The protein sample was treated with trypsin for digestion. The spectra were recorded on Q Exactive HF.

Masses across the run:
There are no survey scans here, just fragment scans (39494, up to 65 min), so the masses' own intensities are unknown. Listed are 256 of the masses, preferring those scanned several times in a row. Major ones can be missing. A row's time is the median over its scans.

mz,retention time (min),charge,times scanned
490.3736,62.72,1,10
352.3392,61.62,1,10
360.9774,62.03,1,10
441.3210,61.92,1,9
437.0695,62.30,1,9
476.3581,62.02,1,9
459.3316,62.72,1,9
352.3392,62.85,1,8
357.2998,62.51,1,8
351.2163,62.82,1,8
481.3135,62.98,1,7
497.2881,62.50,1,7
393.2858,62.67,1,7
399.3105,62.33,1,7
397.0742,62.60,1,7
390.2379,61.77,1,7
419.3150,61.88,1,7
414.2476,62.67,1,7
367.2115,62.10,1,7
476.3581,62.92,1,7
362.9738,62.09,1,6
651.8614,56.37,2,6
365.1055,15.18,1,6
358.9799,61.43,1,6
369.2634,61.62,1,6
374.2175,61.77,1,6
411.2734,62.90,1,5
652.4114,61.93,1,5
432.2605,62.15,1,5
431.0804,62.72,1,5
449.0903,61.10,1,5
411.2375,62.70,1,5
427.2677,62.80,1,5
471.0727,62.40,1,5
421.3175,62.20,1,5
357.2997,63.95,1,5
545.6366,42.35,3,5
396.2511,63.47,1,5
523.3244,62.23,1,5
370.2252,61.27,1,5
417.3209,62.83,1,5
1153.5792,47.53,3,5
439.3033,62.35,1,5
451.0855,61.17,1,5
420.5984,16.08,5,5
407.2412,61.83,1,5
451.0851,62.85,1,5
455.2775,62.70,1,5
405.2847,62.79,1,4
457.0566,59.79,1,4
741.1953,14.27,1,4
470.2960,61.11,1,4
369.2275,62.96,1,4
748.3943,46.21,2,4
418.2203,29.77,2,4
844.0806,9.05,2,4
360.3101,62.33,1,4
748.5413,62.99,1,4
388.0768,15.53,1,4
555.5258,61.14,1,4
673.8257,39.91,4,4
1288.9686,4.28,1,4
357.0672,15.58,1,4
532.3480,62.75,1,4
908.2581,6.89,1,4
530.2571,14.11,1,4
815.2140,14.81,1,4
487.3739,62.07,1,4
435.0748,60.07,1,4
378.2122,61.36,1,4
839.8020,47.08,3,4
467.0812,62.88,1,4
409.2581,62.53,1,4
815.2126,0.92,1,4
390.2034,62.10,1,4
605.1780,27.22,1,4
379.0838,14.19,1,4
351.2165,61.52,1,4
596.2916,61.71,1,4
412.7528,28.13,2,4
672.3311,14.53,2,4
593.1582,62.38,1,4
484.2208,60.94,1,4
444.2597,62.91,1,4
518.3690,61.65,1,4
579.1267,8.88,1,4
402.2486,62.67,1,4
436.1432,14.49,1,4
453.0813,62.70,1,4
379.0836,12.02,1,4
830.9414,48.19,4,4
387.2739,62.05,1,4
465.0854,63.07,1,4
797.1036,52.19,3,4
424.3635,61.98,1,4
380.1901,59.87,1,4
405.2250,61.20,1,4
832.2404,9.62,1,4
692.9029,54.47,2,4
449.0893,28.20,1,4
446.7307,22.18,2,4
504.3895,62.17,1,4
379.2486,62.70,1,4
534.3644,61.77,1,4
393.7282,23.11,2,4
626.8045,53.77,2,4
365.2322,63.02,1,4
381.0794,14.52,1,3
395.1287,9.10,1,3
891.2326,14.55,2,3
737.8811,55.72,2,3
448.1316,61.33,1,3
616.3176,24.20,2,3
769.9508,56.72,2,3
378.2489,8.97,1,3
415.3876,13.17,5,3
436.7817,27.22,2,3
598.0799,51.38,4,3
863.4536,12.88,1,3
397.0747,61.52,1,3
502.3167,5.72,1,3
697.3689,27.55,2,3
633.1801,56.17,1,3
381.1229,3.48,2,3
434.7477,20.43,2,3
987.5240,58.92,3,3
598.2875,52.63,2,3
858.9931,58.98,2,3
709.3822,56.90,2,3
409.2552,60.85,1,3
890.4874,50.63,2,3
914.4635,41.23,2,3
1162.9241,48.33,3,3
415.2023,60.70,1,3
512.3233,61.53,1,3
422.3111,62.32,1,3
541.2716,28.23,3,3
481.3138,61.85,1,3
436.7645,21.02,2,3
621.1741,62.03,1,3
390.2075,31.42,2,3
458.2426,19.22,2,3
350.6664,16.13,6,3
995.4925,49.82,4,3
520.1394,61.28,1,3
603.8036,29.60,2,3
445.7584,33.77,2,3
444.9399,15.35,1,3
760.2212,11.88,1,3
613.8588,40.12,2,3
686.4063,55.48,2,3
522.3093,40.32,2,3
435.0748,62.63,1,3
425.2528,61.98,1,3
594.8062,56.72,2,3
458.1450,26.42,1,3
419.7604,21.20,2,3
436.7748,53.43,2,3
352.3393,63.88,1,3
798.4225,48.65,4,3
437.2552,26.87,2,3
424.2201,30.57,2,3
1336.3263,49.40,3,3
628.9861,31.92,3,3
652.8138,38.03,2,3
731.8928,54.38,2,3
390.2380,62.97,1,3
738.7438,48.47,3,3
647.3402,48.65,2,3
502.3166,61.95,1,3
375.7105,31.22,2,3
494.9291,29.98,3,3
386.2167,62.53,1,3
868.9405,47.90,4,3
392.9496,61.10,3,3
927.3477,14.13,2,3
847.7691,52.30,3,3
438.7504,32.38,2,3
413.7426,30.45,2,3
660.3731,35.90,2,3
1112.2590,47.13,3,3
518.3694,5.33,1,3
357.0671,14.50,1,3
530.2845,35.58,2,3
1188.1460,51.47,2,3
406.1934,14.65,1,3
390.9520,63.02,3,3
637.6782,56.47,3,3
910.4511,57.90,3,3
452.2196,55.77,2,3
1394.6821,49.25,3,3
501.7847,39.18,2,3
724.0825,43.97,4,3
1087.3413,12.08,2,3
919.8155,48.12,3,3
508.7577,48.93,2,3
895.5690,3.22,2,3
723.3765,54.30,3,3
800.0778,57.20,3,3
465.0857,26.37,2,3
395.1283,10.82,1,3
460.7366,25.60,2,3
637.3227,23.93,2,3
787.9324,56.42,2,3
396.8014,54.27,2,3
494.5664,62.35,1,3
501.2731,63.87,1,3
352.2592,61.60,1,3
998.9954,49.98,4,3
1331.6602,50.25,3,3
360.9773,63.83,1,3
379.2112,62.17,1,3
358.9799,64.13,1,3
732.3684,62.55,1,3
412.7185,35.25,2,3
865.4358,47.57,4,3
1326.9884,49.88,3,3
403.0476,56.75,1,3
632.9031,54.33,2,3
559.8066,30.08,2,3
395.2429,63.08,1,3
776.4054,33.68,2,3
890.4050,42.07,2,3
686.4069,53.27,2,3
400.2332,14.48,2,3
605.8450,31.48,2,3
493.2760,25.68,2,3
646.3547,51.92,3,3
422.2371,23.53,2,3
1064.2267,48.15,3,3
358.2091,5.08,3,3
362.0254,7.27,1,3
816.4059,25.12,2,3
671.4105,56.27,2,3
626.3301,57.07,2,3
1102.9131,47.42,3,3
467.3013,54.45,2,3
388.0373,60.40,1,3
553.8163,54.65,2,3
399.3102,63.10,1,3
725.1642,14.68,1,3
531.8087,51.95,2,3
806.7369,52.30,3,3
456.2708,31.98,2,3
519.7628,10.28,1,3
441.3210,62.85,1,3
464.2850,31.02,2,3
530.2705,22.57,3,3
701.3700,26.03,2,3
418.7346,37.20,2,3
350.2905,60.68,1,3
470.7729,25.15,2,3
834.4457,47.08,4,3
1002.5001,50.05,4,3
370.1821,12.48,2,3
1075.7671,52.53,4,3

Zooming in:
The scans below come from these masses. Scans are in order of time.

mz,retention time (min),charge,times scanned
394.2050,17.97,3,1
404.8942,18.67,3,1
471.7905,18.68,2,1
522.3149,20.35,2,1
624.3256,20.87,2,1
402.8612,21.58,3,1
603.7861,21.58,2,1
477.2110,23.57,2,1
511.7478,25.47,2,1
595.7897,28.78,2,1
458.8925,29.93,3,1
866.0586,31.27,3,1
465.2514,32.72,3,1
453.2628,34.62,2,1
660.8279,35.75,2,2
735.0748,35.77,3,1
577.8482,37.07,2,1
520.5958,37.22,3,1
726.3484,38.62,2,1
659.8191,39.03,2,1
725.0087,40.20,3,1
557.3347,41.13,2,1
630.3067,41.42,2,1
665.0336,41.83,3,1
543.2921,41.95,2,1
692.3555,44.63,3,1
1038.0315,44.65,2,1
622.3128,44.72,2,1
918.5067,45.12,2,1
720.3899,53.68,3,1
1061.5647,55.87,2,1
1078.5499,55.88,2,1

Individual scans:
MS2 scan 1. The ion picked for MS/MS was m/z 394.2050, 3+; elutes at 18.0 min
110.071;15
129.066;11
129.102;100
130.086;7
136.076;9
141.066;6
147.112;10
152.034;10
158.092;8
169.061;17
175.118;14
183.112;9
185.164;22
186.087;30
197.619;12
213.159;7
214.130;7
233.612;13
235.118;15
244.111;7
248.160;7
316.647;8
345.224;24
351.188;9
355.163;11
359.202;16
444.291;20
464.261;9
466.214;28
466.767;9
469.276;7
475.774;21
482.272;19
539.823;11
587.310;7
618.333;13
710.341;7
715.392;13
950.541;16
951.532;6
Proposed peptide: GRHDPC[+71.0371]VGIR
Match confidence: 90%
Other candidates: none found
Matched peaks: 110.071 immonium H, 158.092 y1-NH3, 175.118 y1, 214.130 b2, 233.612 b4 2+, 345.224 y3, 351.188 b3, 444.291 y4, 466.214 b4, 618.333 y5, 715.392 y6

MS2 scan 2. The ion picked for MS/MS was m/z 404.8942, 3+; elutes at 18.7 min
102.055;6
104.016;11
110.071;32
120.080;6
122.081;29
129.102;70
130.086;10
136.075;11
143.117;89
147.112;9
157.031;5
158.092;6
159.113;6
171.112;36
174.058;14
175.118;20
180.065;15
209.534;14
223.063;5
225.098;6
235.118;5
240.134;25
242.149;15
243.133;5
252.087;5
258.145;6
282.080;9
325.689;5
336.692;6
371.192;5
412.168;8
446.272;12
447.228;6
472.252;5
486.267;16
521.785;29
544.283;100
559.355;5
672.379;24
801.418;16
Proposed peptide: AVAGLEKPSQGR
Match confidence: 99%
Other candidates: none found
Matched peaks: 102.055 immonium E, 143.117 a2, 158.092 y1-NH3, 171.112 b2, 175.118 y1, 240.134 internal EK-H2O, 242.149 b3, 243.133 internal LE, 258.145 internal EK, 336.692 y6 2+, 371.192 internal AGLE, 447.228 y4, 486.267 y9 2+, 521.785 y10 2+, 544.283 y5, 672.379 y6, 801.418 y7

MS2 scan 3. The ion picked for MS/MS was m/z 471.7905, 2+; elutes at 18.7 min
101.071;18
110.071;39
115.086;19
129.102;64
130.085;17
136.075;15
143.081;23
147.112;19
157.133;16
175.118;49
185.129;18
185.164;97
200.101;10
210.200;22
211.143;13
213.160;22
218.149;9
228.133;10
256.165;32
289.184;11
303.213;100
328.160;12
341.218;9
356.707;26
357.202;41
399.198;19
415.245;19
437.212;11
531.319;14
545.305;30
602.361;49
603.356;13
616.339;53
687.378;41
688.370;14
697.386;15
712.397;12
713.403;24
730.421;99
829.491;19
Proposed peptide: IVQALDKR
Match confidence: 99%
Other candidates: none found
Matched peaks: 101.071 immonium Q, 157.133 internal AL-CO, 175.118 y1, 185.129 internal AL, 185.164 a2, 200.101 internal QA, 213.160 b2, 228.133 internal VQ, 303.213 y2, 341.218 b3, 356.707 y6-H2O 2+, 357.202 y6-NH3 2+, 415.245 y7 2+, 531.319 y4, 602.361 y5, 712.397 y6-H2O, 713.403 y6-NH3, 730.421 y6, 829.491 y7
Likely also present: AALAAGGAAAAK [z=2] - 143.081 b2, 147.112 y1, 218.149 y2, 256.165 b3, 289.184 y3, 545.305 y7, 616.339 y8, 687.378 y9

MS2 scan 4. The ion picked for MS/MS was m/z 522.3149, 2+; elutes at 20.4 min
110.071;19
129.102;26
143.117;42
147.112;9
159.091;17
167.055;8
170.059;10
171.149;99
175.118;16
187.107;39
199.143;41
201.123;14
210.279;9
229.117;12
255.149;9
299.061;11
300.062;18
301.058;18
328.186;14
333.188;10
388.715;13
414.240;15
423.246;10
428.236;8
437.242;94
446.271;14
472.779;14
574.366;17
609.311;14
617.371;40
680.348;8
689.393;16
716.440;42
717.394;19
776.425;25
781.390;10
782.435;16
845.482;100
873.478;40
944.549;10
Proposed peptide: VVEVSNLRK
Match confidence: 99%
Other candidates: none found
Matched peaks: 129.102 y1-H2O, 147.112 y1, 171.149 a2, 187.107 internal VS, 199.143 b2, 201.123 internal VE-CO, 229.117 internal VE, 328.186 b3, 414.240 y7-H2O 2+, 423.246 y7 2+, 472.779 y8 2+, 617.371 y5, 716.440 y6, 845.482 y7, 944.549 y8
Likely also present: GIPSDKISAR [z=2] - 175.118 y1, 333.188 y3, 446.271 y4, 574.366 y5, 689.393 y6, 776.425 y7, 873.478 y8

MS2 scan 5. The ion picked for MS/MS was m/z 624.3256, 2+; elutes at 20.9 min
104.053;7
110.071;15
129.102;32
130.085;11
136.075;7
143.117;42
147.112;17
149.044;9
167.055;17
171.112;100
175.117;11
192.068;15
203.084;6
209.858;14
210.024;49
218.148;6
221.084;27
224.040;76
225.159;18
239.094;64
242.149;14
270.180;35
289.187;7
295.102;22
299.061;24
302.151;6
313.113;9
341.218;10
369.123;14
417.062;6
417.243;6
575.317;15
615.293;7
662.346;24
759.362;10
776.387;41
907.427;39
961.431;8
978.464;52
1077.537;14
Proposed peptide: VAVAMNSGTQAAK
Match confidence: 99%
Other candidates: none found
Matched peaks: 104.053 immonium M, 129.102 y1-H2O, 130.085 y1-NH3, 143.117 a2, 147.112 y1, 171.112 b2, 203.084 internal AM, 218.148 y2, 242.149 internal AVA, 270.180 b3, 289.187 y3, 302.151 internal VAM, 341.218 b4, 417.243 y4, 575.317 y6, 662.346 y7, 759.362 y8-NH3, 776.387 y8, 907.427 y9, 961.431 y10-NH3, 978.464 y10, 1077.537 y11

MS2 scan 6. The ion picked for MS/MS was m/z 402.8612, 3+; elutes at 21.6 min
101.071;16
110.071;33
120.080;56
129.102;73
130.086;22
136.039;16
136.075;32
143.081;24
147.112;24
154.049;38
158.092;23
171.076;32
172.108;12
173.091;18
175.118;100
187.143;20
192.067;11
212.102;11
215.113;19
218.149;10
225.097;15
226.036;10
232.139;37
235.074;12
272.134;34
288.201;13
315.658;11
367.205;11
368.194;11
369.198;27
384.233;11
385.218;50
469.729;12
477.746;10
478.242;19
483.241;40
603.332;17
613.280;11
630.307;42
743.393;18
Proposed peptide: SM(+15.99)QTLFNHGR
Match confidence: 99%
Other candidates: none found
Matched peaks: 101.071 immonium Q, 110.071 immonium H, 120.080 immonium F, 158.092 y1-NH3, 171.076 b2-CH4SO, 175.118 y1, 215.113 y2-NH3, 232.139 y2, 235.074 b2, 315.658 y5 2+, 369.198 y3, 477.746 y8-H2O 2+, 478.242 y8-NH3 2+, 483.241 y4, 613.280 y5-NH3, 630.307 y5, 743.393 y6

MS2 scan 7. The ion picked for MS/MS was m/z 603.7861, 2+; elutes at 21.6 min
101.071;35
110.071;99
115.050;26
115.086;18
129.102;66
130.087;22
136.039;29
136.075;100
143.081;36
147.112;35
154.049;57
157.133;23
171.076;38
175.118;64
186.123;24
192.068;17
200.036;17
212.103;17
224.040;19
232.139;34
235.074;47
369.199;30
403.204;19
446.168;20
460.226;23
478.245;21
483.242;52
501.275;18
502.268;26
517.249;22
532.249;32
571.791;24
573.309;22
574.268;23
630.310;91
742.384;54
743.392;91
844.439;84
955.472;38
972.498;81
Same neutral mass as scan 6, at another charge and at about the same time. Recurring here: that scan's b2, y1, y2, y3, y4, y5 and y6.
Proposed peptide: SM(+15.99)QTLFNHGR
Match confidence: 99%
Other candidates: none found
Matched peaks: 101.071 immonium Q, 110.071 immonium H, 171.076 b2-CH4SO, 175.118 y1, 232.139 y2, 235.074 b2, 369.199 y3, 446.168 b4-H2O, 483.242 y4, 630.310 y5, 743.392 y6, 844.439 y7, 955.472 y8-NH3, 972.498 y8

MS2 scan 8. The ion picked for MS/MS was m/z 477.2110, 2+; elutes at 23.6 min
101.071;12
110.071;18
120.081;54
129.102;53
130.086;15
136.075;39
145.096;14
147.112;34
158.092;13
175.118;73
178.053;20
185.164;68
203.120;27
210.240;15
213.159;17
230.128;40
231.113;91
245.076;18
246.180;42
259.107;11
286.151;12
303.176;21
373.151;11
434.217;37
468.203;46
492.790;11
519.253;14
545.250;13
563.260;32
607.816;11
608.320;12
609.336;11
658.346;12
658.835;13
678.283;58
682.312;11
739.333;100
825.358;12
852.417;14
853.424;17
Proposed peptide: QFDEMQR
Match confidence: 99%
Other candidates: none found
Matched peaks: 101.071 a1, 120.081 immonium F, 158.092 y1-NH3, 175.118 y1, 259.107 b2-NH3, 286.151 y2-NH3, 303.176 y2, 373.151 b3-H2O, 434.217 y3, 468.203 parent-H2O 2+, 545.250 y4-H2O, 563.260 y4, 678.283 y5, 825.358 y6

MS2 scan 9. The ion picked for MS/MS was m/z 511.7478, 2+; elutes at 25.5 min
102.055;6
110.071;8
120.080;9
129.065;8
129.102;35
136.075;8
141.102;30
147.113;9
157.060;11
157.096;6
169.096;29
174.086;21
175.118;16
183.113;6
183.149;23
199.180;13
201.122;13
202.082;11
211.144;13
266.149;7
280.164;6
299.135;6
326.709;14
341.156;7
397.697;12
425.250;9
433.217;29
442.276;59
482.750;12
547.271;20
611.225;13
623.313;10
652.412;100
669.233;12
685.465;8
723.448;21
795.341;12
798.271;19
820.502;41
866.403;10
Proposed peptide: GVNEAEFTR
Match confidence: 90%
Other candidates: none found
Matched peaks: 102.055 immonium E, 120.080 immonium F, 129.102 a2, 157.096 b2, 175.118 y1, 623.313 y5, 866.403 y7
Likely also present: NSPAPIPVAR [z=2] - 202.082 b2, 299.135 b3, 442.276 y4, 652.412 y6, 723.448 y7, 820.502 y8

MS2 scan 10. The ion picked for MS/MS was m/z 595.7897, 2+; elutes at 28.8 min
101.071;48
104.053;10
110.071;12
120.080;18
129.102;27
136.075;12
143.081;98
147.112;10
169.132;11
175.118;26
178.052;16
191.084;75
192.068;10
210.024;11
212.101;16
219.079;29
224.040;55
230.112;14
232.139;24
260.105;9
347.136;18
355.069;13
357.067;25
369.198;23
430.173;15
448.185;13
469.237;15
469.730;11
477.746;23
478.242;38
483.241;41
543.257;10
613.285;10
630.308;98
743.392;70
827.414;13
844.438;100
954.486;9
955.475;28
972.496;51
Compared with scan 7, the neutral mass is about 15.99 Da lighter. The peaks in common include scan 7's y1, y2, y3, y4, y5, y6, y7 and y8. Moved by the same mass: scan 7's b2 to 219.079.
Proposed peptide: SMQTLFNHGR
Match confidence: 99%
Other candidates: none found
Matched peaks: 101.071 immonium Q, 104.053 immonium M, 110.071 immonium H, 120.080 immonium F, 175.118 y1, 191.084 a2, 212.101 internal QT-H2O, 219.079 b2, 230.112 internal QT, 232.139 y2, 260.105 internal MQ, 347.136 b3, 369.198 y3, 430.173 b4-H2O, 448.185 b4, 477.746 y8-H2O 2+, 478.242 y8-NH3 2+, 483.241 y4, 543.257 b5-H2O, 613.285 y5-NH3, 630.308 y5, 743.392 y6, 827.414 y7-NH3, 844.438 y7, 954.486 y8-H2O, 955.475 y8-NH3, 972.496 y8

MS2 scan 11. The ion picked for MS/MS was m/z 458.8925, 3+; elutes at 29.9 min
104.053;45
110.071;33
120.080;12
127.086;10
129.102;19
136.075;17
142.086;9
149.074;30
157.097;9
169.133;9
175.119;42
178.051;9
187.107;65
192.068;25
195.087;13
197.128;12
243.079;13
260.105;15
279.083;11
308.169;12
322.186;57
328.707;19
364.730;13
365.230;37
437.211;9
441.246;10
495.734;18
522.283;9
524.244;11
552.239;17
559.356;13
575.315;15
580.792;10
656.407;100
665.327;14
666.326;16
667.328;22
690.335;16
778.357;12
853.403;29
Proposed peptide: DVLGHYDAETVR
Match confidence: 99%
Other candidates: none found
Matched peaks: 110.071 immonium H, 136.075 immonium Y, 175.119 y1, 187.107 a2, 308.169 internal LGH, 495.734 y8 2+, 524.244 y9 2+, 575.315 y5, 580.792 y10 2+, 690.335 y6, 853.403 y7

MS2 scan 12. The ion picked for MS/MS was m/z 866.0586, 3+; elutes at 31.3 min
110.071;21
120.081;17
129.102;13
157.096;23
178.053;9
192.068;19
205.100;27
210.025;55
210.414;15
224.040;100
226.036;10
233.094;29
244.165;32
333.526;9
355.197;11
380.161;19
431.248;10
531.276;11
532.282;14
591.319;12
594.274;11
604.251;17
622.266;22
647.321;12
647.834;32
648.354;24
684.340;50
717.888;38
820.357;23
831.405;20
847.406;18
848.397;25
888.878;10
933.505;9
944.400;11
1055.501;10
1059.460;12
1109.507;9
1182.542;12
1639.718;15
Proposed peptide: TMFVNVQHPGEEGDSHFPNNSPR
Match confidence: 90%
Other candidates: none found
Matched peaks: 110.071 immonium H, 120.081 immonium F, 205.100 a2, 233.094 b2, 380.161 b3, 684.340 y6, 820.357 y15 2+, 831.405 y7, 888.878 y16 2+, 944.400 y17-NH3 2+, 1055.501 y9, 1059.460 y19 2+, 1182.542 y21 2+, 1639.718 y15

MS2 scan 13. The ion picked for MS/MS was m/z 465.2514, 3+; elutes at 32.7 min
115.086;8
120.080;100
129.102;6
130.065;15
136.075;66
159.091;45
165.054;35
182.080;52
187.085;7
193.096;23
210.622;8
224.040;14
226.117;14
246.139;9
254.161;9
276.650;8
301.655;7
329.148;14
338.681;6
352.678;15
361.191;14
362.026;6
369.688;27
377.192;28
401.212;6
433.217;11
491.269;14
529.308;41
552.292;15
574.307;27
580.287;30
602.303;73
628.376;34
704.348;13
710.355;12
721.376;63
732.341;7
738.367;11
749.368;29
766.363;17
Proposed peptide: FREFWVERPK
Match confidence: 90%
Other candidates: none found
Matched peaks: 120.080 immonium F, 129.102 y1-H2O, 159.091 immonium W, 433.217 b3, 529.308 y4, 552.292 a4, 580.287 b4, 628.376 y5, 738.367 a5, 766.363 b5

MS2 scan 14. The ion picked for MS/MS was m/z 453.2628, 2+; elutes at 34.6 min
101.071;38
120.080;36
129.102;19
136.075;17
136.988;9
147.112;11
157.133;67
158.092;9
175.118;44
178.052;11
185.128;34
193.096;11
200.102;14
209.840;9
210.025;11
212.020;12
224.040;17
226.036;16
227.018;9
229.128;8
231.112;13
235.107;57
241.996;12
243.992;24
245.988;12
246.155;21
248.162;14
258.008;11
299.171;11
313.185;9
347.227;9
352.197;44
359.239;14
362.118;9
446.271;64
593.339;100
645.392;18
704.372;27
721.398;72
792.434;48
Proposed peptide: LAQFSLAR
Match confidence: 99%
Other candidates: none found
Matched peaks: 101.071 immonium Q, 120.080 immonium F, 157.133 a2, 158.092 y1-NH3, 175.118 y1, 185.128 b2, 200.102 internal AQ, 229.128 y2-NH3, 235.107 internal FS, 246.155 y2, 313.185 b3, 352.197 y6-H2O 2+, 359.239 y3, 446.271 y4, 593.339 y5, 704.372 y6-NH3, 721.398 y6, 792.434 y7

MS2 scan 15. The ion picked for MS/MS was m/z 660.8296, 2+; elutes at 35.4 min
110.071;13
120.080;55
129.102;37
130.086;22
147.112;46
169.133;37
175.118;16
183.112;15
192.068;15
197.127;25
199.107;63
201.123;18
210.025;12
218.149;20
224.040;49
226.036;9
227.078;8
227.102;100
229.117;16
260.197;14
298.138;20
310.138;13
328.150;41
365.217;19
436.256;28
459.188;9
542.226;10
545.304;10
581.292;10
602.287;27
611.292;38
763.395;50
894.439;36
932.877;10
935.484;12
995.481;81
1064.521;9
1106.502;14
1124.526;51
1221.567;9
Proposed peptide: VPETMTPEAFAK
Match confidence: 99%
Other candidates: none found
Matched peaks: 120.080 immonium F, 129.102 y1-H2O, 130.086 y1-NH3, 147.112 y1, 169.133 a2, 197.127 b2, 199.107 internal TP, 201.123 y2-NH3, 218.149 y2, 227.102 internal PE, 298.138 internal PEA, 310.138 internal PET-H2O, 328.150 internal PET, 365.217 y3, 436.256 y4, 459.188 internal PETM, 602.287 y11-H2O 2+, 611.292 y11 2+, 763.395 y7, 894.439 y8, 995.481 y9, 1124.526 y10, 1221.567 y11

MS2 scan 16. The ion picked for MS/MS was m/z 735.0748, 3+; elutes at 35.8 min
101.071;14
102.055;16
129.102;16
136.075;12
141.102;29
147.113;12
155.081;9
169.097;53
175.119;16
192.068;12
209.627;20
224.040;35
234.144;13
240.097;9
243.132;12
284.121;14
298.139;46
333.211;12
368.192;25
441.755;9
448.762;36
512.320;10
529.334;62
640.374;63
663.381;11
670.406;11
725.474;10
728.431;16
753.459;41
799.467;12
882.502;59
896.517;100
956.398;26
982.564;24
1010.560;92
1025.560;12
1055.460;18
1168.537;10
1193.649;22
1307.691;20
Proposed peptide: RLELQLEQPAEPAAQPVVSK
Match confidence: 99%
Other candidates: none found
Matched peaks: 101.071 immonium Q, 102.055 immonium E, 129.102 y1-H2O, 141.102 internal PA-CO, 147.113 y1, 169.097 internal PA, 234.144 y2, 243.132 internal LE, 298.139 internal PAE, 333.211 y3, 368.192 internal PAAQ, 441.755 b7 2+, 448.762 y9 2+, 512.320 b4, 529.334 y5, 640.374 b5, 728.431 y7, 753.459 b6, 799.467 y8, 882.502 b7, 896.517 y9, 982.564 a8, 1010.560 b8, 1025.560 y10, 1193.649 y12, 1307.691 b11

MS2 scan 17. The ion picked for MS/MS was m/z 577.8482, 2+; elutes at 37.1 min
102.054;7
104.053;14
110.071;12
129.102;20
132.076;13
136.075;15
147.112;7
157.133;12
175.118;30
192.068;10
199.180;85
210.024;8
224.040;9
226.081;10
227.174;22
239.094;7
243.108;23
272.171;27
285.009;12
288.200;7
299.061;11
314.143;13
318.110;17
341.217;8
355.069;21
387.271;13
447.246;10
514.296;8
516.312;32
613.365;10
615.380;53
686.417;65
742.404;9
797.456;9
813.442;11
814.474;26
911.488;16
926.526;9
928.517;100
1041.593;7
Proposed peptide: LINQAVEVLR
Match confidence: 99%
Other candidates: none found
Matched peaks: 102.054 immonium E, 175.118 y1, 199.180 a2, 227.174 b2, 243.108 internal NQ, 288.200 y2, 314.143 internal NQA, 341.217 b3, 387.271 y3, 516.312 y4, 615.380 y5, 686.417 y6, 814.474 y7, 911.488 y8-NH3, 928.517 y8, 1041.593 y9

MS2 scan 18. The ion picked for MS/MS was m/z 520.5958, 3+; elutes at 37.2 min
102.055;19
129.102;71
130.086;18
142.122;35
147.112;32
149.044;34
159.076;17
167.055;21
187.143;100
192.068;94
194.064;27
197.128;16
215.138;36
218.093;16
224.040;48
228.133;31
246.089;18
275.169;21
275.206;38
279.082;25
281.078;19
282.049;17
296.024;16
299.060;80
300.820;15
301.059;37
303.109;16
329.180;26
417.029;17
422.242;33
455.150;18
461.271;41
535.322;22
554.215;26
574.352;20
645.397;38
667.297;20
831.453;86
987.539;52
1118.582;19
Proposed peptide: SDDHVIETQIFGAK
Match confidence: 90%
Other candidates: none found
Matched peaks: 102.055 immonium E, 129.102 y1-H2O, 130.086 y1-NH3, 147.112 y1, 275.169 y3, 422.242 y4, 455.150 b4, 535.322 y5, 554.215 b5, 667.297 b6

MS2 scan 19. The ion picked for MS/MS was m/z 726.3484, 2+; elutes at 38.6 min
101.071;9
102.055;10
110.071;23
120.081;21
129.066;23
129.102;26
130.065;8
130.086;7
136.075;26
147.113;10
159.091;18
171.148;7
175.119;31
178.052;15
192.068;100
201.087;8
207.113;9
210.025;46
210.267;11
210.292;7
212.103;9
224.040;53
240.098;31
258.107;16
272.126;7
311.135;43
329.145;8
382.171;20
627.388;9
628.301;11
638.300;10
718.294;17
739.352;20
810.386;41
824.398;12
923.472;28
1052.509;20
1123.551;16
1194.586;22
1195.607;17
Proposed peptide: EQAAEIATWYNR
Match confidence: 99%
Other candidates: none found
Matched peaks: 101.071 immonium Q, 102.055 a1, 136.075 immonium Y, 159.091 immonium W, 175.119 y1, 201.087 internal AE, 240.098 b2-H2O, 258.107 b2, 311.135 b3-H2O, 329.145 b3, 382.171 b4-H2O, 638.300 y4, 739.352 y5, 810.386 y6, 923.472 y7, 1052.509 y8, 1123.551 y9, 1194.586 y10

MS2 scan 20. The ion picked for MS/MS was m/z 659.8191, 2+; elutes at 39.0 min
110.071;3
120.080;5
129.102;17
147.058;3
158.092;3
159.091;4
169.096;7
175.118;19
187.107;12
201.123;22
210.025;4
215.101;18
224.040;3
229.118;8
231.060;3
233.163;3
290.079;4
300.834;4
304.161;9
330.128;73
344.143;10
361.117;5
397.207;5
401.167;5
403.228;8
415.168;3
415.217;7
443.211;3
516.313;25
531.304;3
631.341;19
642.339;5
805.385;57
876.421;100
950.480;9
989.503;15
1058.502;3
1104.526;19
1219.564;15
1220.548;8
Proposed peptide: VDDIAC[+71.0371]DLVER
Match confidence: 90%
Other candidates: none found
Matched peaks: 158.092 y1-NH3, 175.118 y1, 187.107 a2, 201.123 internal DI-CO, 215.101 b2, 229.118 internal DI, 231.060 internal DD, 290.079 internal C[+71.0371]D, 304.161 y2, 330.128 b3, 344.143 internal DDI, 361.117 internal AC[+71.0371]D, 403.228 y3, 415.217 a4, 443.211 b4, 516.313 y4, 631.341 y5, 805.385 y6, 876.421 y7, 989.503 y8, 1104.526 y9, 1219.564 y10

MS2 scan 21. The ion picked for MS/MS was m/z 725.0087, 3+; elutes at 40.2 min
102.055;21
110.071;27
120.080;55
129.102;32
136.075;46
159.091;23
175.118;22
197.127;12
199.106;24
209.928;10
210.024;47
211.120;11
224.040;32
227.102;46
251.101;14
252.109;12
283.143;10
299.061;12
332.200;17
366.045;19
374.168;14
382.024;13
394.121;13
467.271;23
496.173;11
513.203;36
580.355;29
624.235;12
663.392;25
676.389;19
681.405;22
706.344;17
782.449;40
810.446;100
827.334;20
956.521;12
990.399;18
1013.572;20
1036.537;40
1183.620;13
Proposed peptide: ARPAALTEPEFYWQHNQD
Match confidence: 90%
Other candidates: none found
Matched peaks: 102.055 immonium E, 110.071 immonium H, 120.080 immonium F, 136.075 immonium Y, 159.091 immonium W, 199.106 internal EP-CO, 211.120 b2-NH3, 227.102 internal EP, 252.109 internal HN, 332.200 b7-H2O 2+, 374.168 internal PEF, 467.271 b5, 496.173 y4-NH3, 513.203 y4, 580.355 b6, 624.235 y5-NH3, 663.392 b7-H2O, 681.405 b7, 782.449 a8, 810.446 b8, 827.334 y6, 990.399 y7, 1036.537 b10, 1183.620 b11

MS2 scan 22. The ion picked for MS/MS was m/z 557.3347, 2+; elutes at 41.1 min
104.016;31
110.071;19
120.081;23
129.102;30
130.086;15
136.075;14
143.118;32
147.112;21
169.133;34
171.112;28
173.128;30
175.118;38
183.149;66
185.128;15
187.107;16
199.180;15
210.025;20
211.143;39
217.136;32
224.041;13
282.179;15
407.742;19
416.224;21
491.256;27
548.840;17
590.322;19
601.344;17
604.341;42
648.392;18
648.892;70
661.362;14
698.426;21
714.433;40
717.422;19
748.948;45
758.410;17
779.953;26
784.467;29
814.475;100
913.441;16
Proposed peptide: VSIPLITTNR
Match confidence: 99%
Other candidates: none found
Matched peaks: 175.118 y1, 187.107 b2, 282.179 b3-H2O, 407.742 y7 2+, 491.256 y4, 604.341 y5, 717.422 y6, 814.475 y7

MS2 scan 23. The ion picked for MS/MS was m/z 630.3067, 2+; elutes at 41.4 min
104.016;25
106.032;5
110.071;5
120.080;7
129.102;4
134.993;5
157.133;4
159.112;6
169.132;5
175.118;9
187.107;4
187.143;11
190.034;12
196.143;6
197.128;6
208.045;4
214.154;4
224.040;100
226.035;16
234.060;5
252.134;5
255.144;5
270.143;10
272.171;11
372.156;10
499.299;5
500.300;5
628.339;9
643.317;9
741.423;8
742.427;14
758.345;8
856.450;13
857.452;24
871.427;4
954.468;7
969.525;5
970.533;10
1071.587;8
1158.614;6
Proposed peptide: QIM(+15.99)LDTFYGR
Match confidence: 90%
Other candidates: none found
Matched peaks: 120.080 immonium F, 175.118 y1, 214.154 a2, 372.156 b3-NH3, 643.317 y5, 758.345 y6, 871.427 y7, 954.468 y8-CH4SO
Likely also present: VSTLDLENLPR [z=2] - 187.107 b2, 272.171 y2, 499.299 y4, 628.339 y5, 741.423 y6, 856.450 y7

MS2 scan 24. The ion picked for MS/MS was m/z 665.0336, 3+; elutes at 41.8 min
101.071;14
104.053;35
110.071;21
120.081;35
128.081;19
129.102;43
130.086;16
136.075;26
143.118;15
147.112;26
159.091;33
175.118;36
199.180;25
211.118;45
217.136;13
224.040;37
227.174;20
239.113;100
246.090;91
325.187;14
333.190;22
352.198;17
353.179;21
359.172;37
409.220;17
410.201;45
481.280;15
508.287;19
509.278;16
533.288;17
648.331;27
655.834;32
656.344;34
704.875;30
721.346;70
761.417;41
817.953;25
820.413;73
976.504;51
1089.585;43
Proposed peptide: MNILIIGNGGREHALAWK
Match confidence: 90%
Other candidates: none found
Matched peaks: 104.053 immonium M, 110.071 immonium H, 129.102 y1-H2O, 130.086 y1-NH3, 147.112 y1, 159.091 immonium W, 246.090 b2, 333.190 y2, 359.172 b3, 648.331 y12 2+, 704.875 y13 2+, 761.417 y14 2+, 817.953 y15 2+

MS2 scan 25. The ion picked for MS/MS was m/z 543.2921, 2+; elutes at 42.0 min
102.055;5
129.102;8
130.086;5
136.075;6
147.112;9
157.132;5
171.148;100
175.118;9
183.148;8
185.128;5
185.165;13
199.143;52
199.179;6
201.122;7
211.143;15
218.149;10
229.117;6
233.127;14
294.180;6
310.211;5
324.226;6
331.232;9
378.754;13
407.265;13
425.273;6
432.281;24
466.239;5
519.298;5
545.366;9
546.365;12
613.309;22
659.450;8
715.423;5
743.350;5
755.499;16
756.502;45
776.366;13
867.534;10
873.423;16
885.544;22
Proposed peptide: unidentified

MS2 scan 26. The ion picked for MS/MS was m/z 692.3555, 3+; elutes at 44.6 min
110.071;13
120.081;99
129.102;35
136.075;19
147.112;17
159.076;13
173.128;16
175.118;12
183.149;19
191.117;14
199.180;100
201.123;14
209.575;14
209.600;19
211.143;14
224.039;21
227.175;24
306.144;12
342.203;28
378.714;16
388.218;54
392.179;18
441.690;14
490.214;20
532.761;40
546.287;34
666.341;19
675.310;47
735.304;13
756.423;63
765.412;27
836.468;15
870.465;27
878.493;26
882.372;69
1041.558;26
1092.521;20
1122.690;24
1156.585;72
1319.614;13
Proposed peptide: FADYRDNPLLNPLGTPSGK
Match confidence: 90%
Other candidates: none found
Matched peaks: 120.081 immonium F, 129.102 y1-H2O, 136.075 immonium Y, 147.112 y1, 159.076 internal GT, 183.149 internal PL-CO, 191.117 a2, 211.143 internal PL, 306.144 a3, 378.714 y8 2+, 388.218 y4, 441.690 b7 2+, 490.214 b8 2+, 546.287 y6, 756.423 y8, 870.465 y9, 882.372 b7
Likely also present: LIDYLVDEFKK [z=2] - 227.175 b2, 342.203 b3, 666.341 y5, 765.412 y6, 878.493 y7, 1041.558 y8, 1156.585 y9

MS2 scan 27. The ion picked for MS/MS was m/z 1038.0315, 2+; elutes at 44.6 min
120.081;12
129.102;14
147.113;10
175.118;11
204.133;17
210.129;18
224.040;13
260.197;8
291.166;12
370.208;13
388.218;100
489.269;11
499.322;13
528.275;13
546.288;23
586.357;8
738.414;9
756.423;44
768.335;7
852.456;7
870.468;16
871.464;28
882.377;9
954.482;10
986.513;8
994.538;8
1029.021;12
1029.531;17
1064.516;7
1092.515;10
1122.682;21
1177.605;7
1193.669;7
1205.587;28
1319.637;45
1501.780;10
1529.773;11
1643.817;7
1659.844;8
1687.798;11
The same neutral mass as scan 26, at another charge and at about the same time. The peaks in common include that scan's b7, y1, y4, y6, y8 and y9.
Proposed peptide: FADYRDNPLLNPLGTPSGK
Match confidence: 99%
Other candidates: none found
Matched peaks: 120.081 immonium F, 129.102 y1-H2O, 147.113 y1, 204.133 y2, 291.166 y3, 370.208 y4-H2O, 388.218 y4, 489.269 y5, 528.275 y6-H2O, 546.288 y6, 738.414 y8-H2O, 756.423 y8, 768.335 b6, 852.456 y9-H2O, 870.468 y9, 871.464 y16 2+, 882.377 b7, 1029.021 parent-H2O 2+, 1029.531 parent-NH3 2+, 1064.516 a9, 1092.515 b9, 1177.605 a10, 1205.587 b10, 1319.637 b11, 1501.780 a13, 1529.773 b13

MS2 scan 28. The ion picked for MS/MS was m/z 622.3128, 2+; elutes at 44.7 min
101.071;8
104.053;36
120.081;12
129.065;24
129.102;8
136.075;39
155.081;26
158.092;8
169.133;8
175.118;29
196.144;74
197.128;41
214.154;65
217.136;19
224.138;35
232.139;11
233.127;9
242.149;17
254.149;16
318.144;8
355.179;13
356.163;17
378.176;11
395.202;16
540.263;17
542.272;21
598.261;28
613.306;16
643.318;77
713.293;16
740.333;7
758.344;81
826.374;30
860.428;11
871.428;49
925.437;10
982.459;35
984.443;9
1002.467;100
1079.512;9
Compared with scan 23, the neutral mass is about 15.99 Da lighter. Shared peaks include scan 23's y1, y5, y6 and y7.
Proposed peptide: QIMLDTFYGR
Match confidence: 99%
Other candidates: none found
Matched peaks: 101.071 a1, 104.053 immonium M, 120.081 immonium F, 136.075 immonium Y, 158.092 y1-NH3, 175.118 y1, 214.154 a2, 224.138 b2-H2O, 232.139 y2, 242.149 b2, 355.179 b3-H2O, 356.163 b3-NH3, 378.176 y3-NH3, 395.202 y3, 542.272 y4, 613.306 parent-H2O 2+, 643.318 y5, 740.333 y6-H2O, 758.344 y6, 871.428 y7, 1002.467 y8
Likely also present: YPGVLDYMER [z=2] - 318.144 b3, 598.261 y4, 713.293 y5, 826.374 y6, 925.437 y7, 982.459 y8, 1079.512 y9

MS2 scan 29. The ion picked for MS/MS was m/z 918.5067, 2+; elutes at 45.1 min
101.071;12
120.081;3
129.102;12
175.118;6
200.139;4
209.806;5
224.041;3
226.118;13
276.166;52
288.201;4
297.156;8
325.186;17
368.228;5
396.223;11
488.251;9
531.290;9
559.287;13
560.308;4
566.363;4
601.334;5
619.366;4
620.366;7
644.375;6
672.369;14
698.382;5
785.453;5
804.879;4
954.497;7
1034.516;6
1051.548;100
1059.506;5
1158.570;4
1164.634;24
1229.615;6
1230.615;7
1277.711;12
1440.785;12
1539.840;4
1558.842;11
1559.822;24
Proposed peptide: no confident match

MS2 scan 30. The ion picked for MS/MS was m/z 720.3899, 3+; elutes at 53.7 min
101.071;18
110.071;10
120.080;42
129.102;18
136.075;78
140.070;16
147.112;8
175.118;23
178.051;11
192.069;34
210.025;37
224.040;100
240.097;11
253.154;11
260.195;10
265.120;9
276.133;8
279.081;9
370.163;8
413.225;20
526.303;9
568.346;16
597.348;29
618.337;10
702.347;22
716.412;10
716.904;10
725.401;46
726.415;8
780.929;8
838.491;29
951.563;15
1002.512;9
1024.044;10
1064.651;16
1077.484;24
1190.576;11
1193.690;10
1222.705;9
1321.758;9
Proposed peptide: LGYTFQQQELLLQALTHR
Match confidence: 99%
Other candidates: none found
Matched peaks: 101.071 immonium Q, 110.071 immonium H, 120.080 immonium F, 136.075 immonium Y, 175.118 y1, 276.133 internal FQ, 413.225 y3, 526.303 y4, 597.348 y5, 716.412 y12-H2O 2+, 716.904 y12-NH3 2+, 725.401 y6, 780.929 y13-NH3 2+, 838.491 y7, 951.563 y8, 1064.651 y9, 1077.484 b9-H2O, 1190.576 b10-H2O, 1193.690 y10, 1321.758 y11

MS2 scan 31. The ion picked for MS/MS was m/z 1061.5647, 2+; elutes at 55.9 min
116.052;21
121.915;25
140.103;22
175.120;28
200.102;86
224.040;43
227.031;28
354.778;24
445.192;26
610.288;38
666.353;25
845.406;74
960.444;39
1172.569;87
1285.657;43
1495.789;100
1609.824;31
Proposed peptide: AQIAENPLILVDGSSYLYR
Match confidence: 90%
Other candidates: none found
Matched peaks: 175.120 y1, 200.102 b2, 610.288 b6-NH3, 845.406 y7, 960.444 y8, 1172.569 y10, 1285.657 y11, 1495.789 y13, 1609.824 y14

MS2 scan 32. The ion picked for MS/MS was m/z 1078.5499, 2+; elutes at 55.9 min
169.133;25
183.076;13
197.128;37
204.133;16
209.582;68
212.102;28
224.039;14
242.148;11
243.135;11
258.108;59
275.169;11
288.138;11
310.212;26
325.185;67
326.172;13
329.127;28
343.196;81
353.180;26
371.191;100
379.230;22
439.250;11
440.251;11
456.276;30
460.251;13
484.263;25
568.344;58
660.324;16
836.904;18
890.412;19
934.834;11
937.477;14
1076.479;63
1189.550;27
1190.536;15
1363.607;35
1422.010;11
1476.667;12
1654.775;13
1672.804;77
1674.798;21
Proposed peptide: EAGLIPVLC[+71.0371]IGETEAENAAGK
Match confidence: 90%
Other candidates: none found
Matched peaks: 169.133 internal PV-CO, 183.076 b2-H2O, 197.128 internal PV, 204.133 y2, 242.148 internal AGL, 258.108 b3, 275.169 y3, 288.138 internal LC[+71.0371], 310.212 internal IPV, 343.196 a4, 353.180 b4-H2O, 371.191 b4, 460.251 y5, 660.324 y7, 836.904 y16 2+, 890.412 y9, 1076.479 y11, 1189.550 y12, 1363.607 y13, 1476.667 y14, 1654.775 y16-H2O, 1672.804 y16

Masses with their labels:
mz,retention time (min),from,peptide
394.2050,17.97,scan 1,GRHDPC[+71.0371]VGIR
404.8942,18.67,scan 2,AVAGLEKPSQGR
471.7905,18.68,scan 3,IVQALDKR
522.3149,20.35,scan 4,VVEVSNLRK
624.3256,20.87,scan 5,VAVAMNSGTQAAK
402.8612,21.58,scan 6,SM(+15.99)QTLFNHGR
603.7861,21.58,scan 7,SM(+15.99)QTLFNHGR
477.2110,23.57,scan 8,QFDEMQR
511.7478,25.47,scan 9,GVNEAEFTR
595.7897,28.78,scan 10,SMQTLFNHGR
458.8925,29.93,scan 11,DVLGHYDAETVR
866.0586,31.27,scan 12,TMFVNVQHPGEEGDSHFPNNSPR
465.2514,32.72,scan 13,FREFWVERPK
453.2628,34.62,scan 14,LAQFSLAR
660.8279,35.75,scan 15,VPETMTPEAFAK
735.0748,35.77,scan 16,RLELQLEQPAEPAAQPVVSK
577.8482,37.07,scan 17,LINQAVEVLR
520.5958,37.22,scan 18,SDDHVIETQIFGAK
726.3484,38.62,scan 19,EQAAEIATWYNR
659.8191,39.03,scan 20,VDDIAC[+71.0371]DLVER
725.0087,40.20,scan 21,ARPAALTEPEFYWQHNQD
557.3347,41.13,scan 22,VSIPLITTNR
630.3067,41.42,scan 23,QIM(+15.99)LDTFYGR
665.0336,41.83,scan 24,MNILIIGNGGREHALAWK
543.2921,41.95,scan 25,unassigned
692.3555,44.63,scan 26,FADYRDNPLLNPLGTPSGK
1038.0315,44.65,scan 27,FADYRDNPLLNPLGTPSGK
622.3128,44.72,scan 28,QIMLDTFYGR
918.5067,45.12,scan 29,unassigned
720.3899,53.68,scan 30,LGYTFQQQELLLQALTHR
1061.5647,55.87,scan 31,AQIAENPLILVDGSSYLYR
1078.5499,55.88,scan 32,EAGLIPVLC[+71.0371]IGETEAENAAGK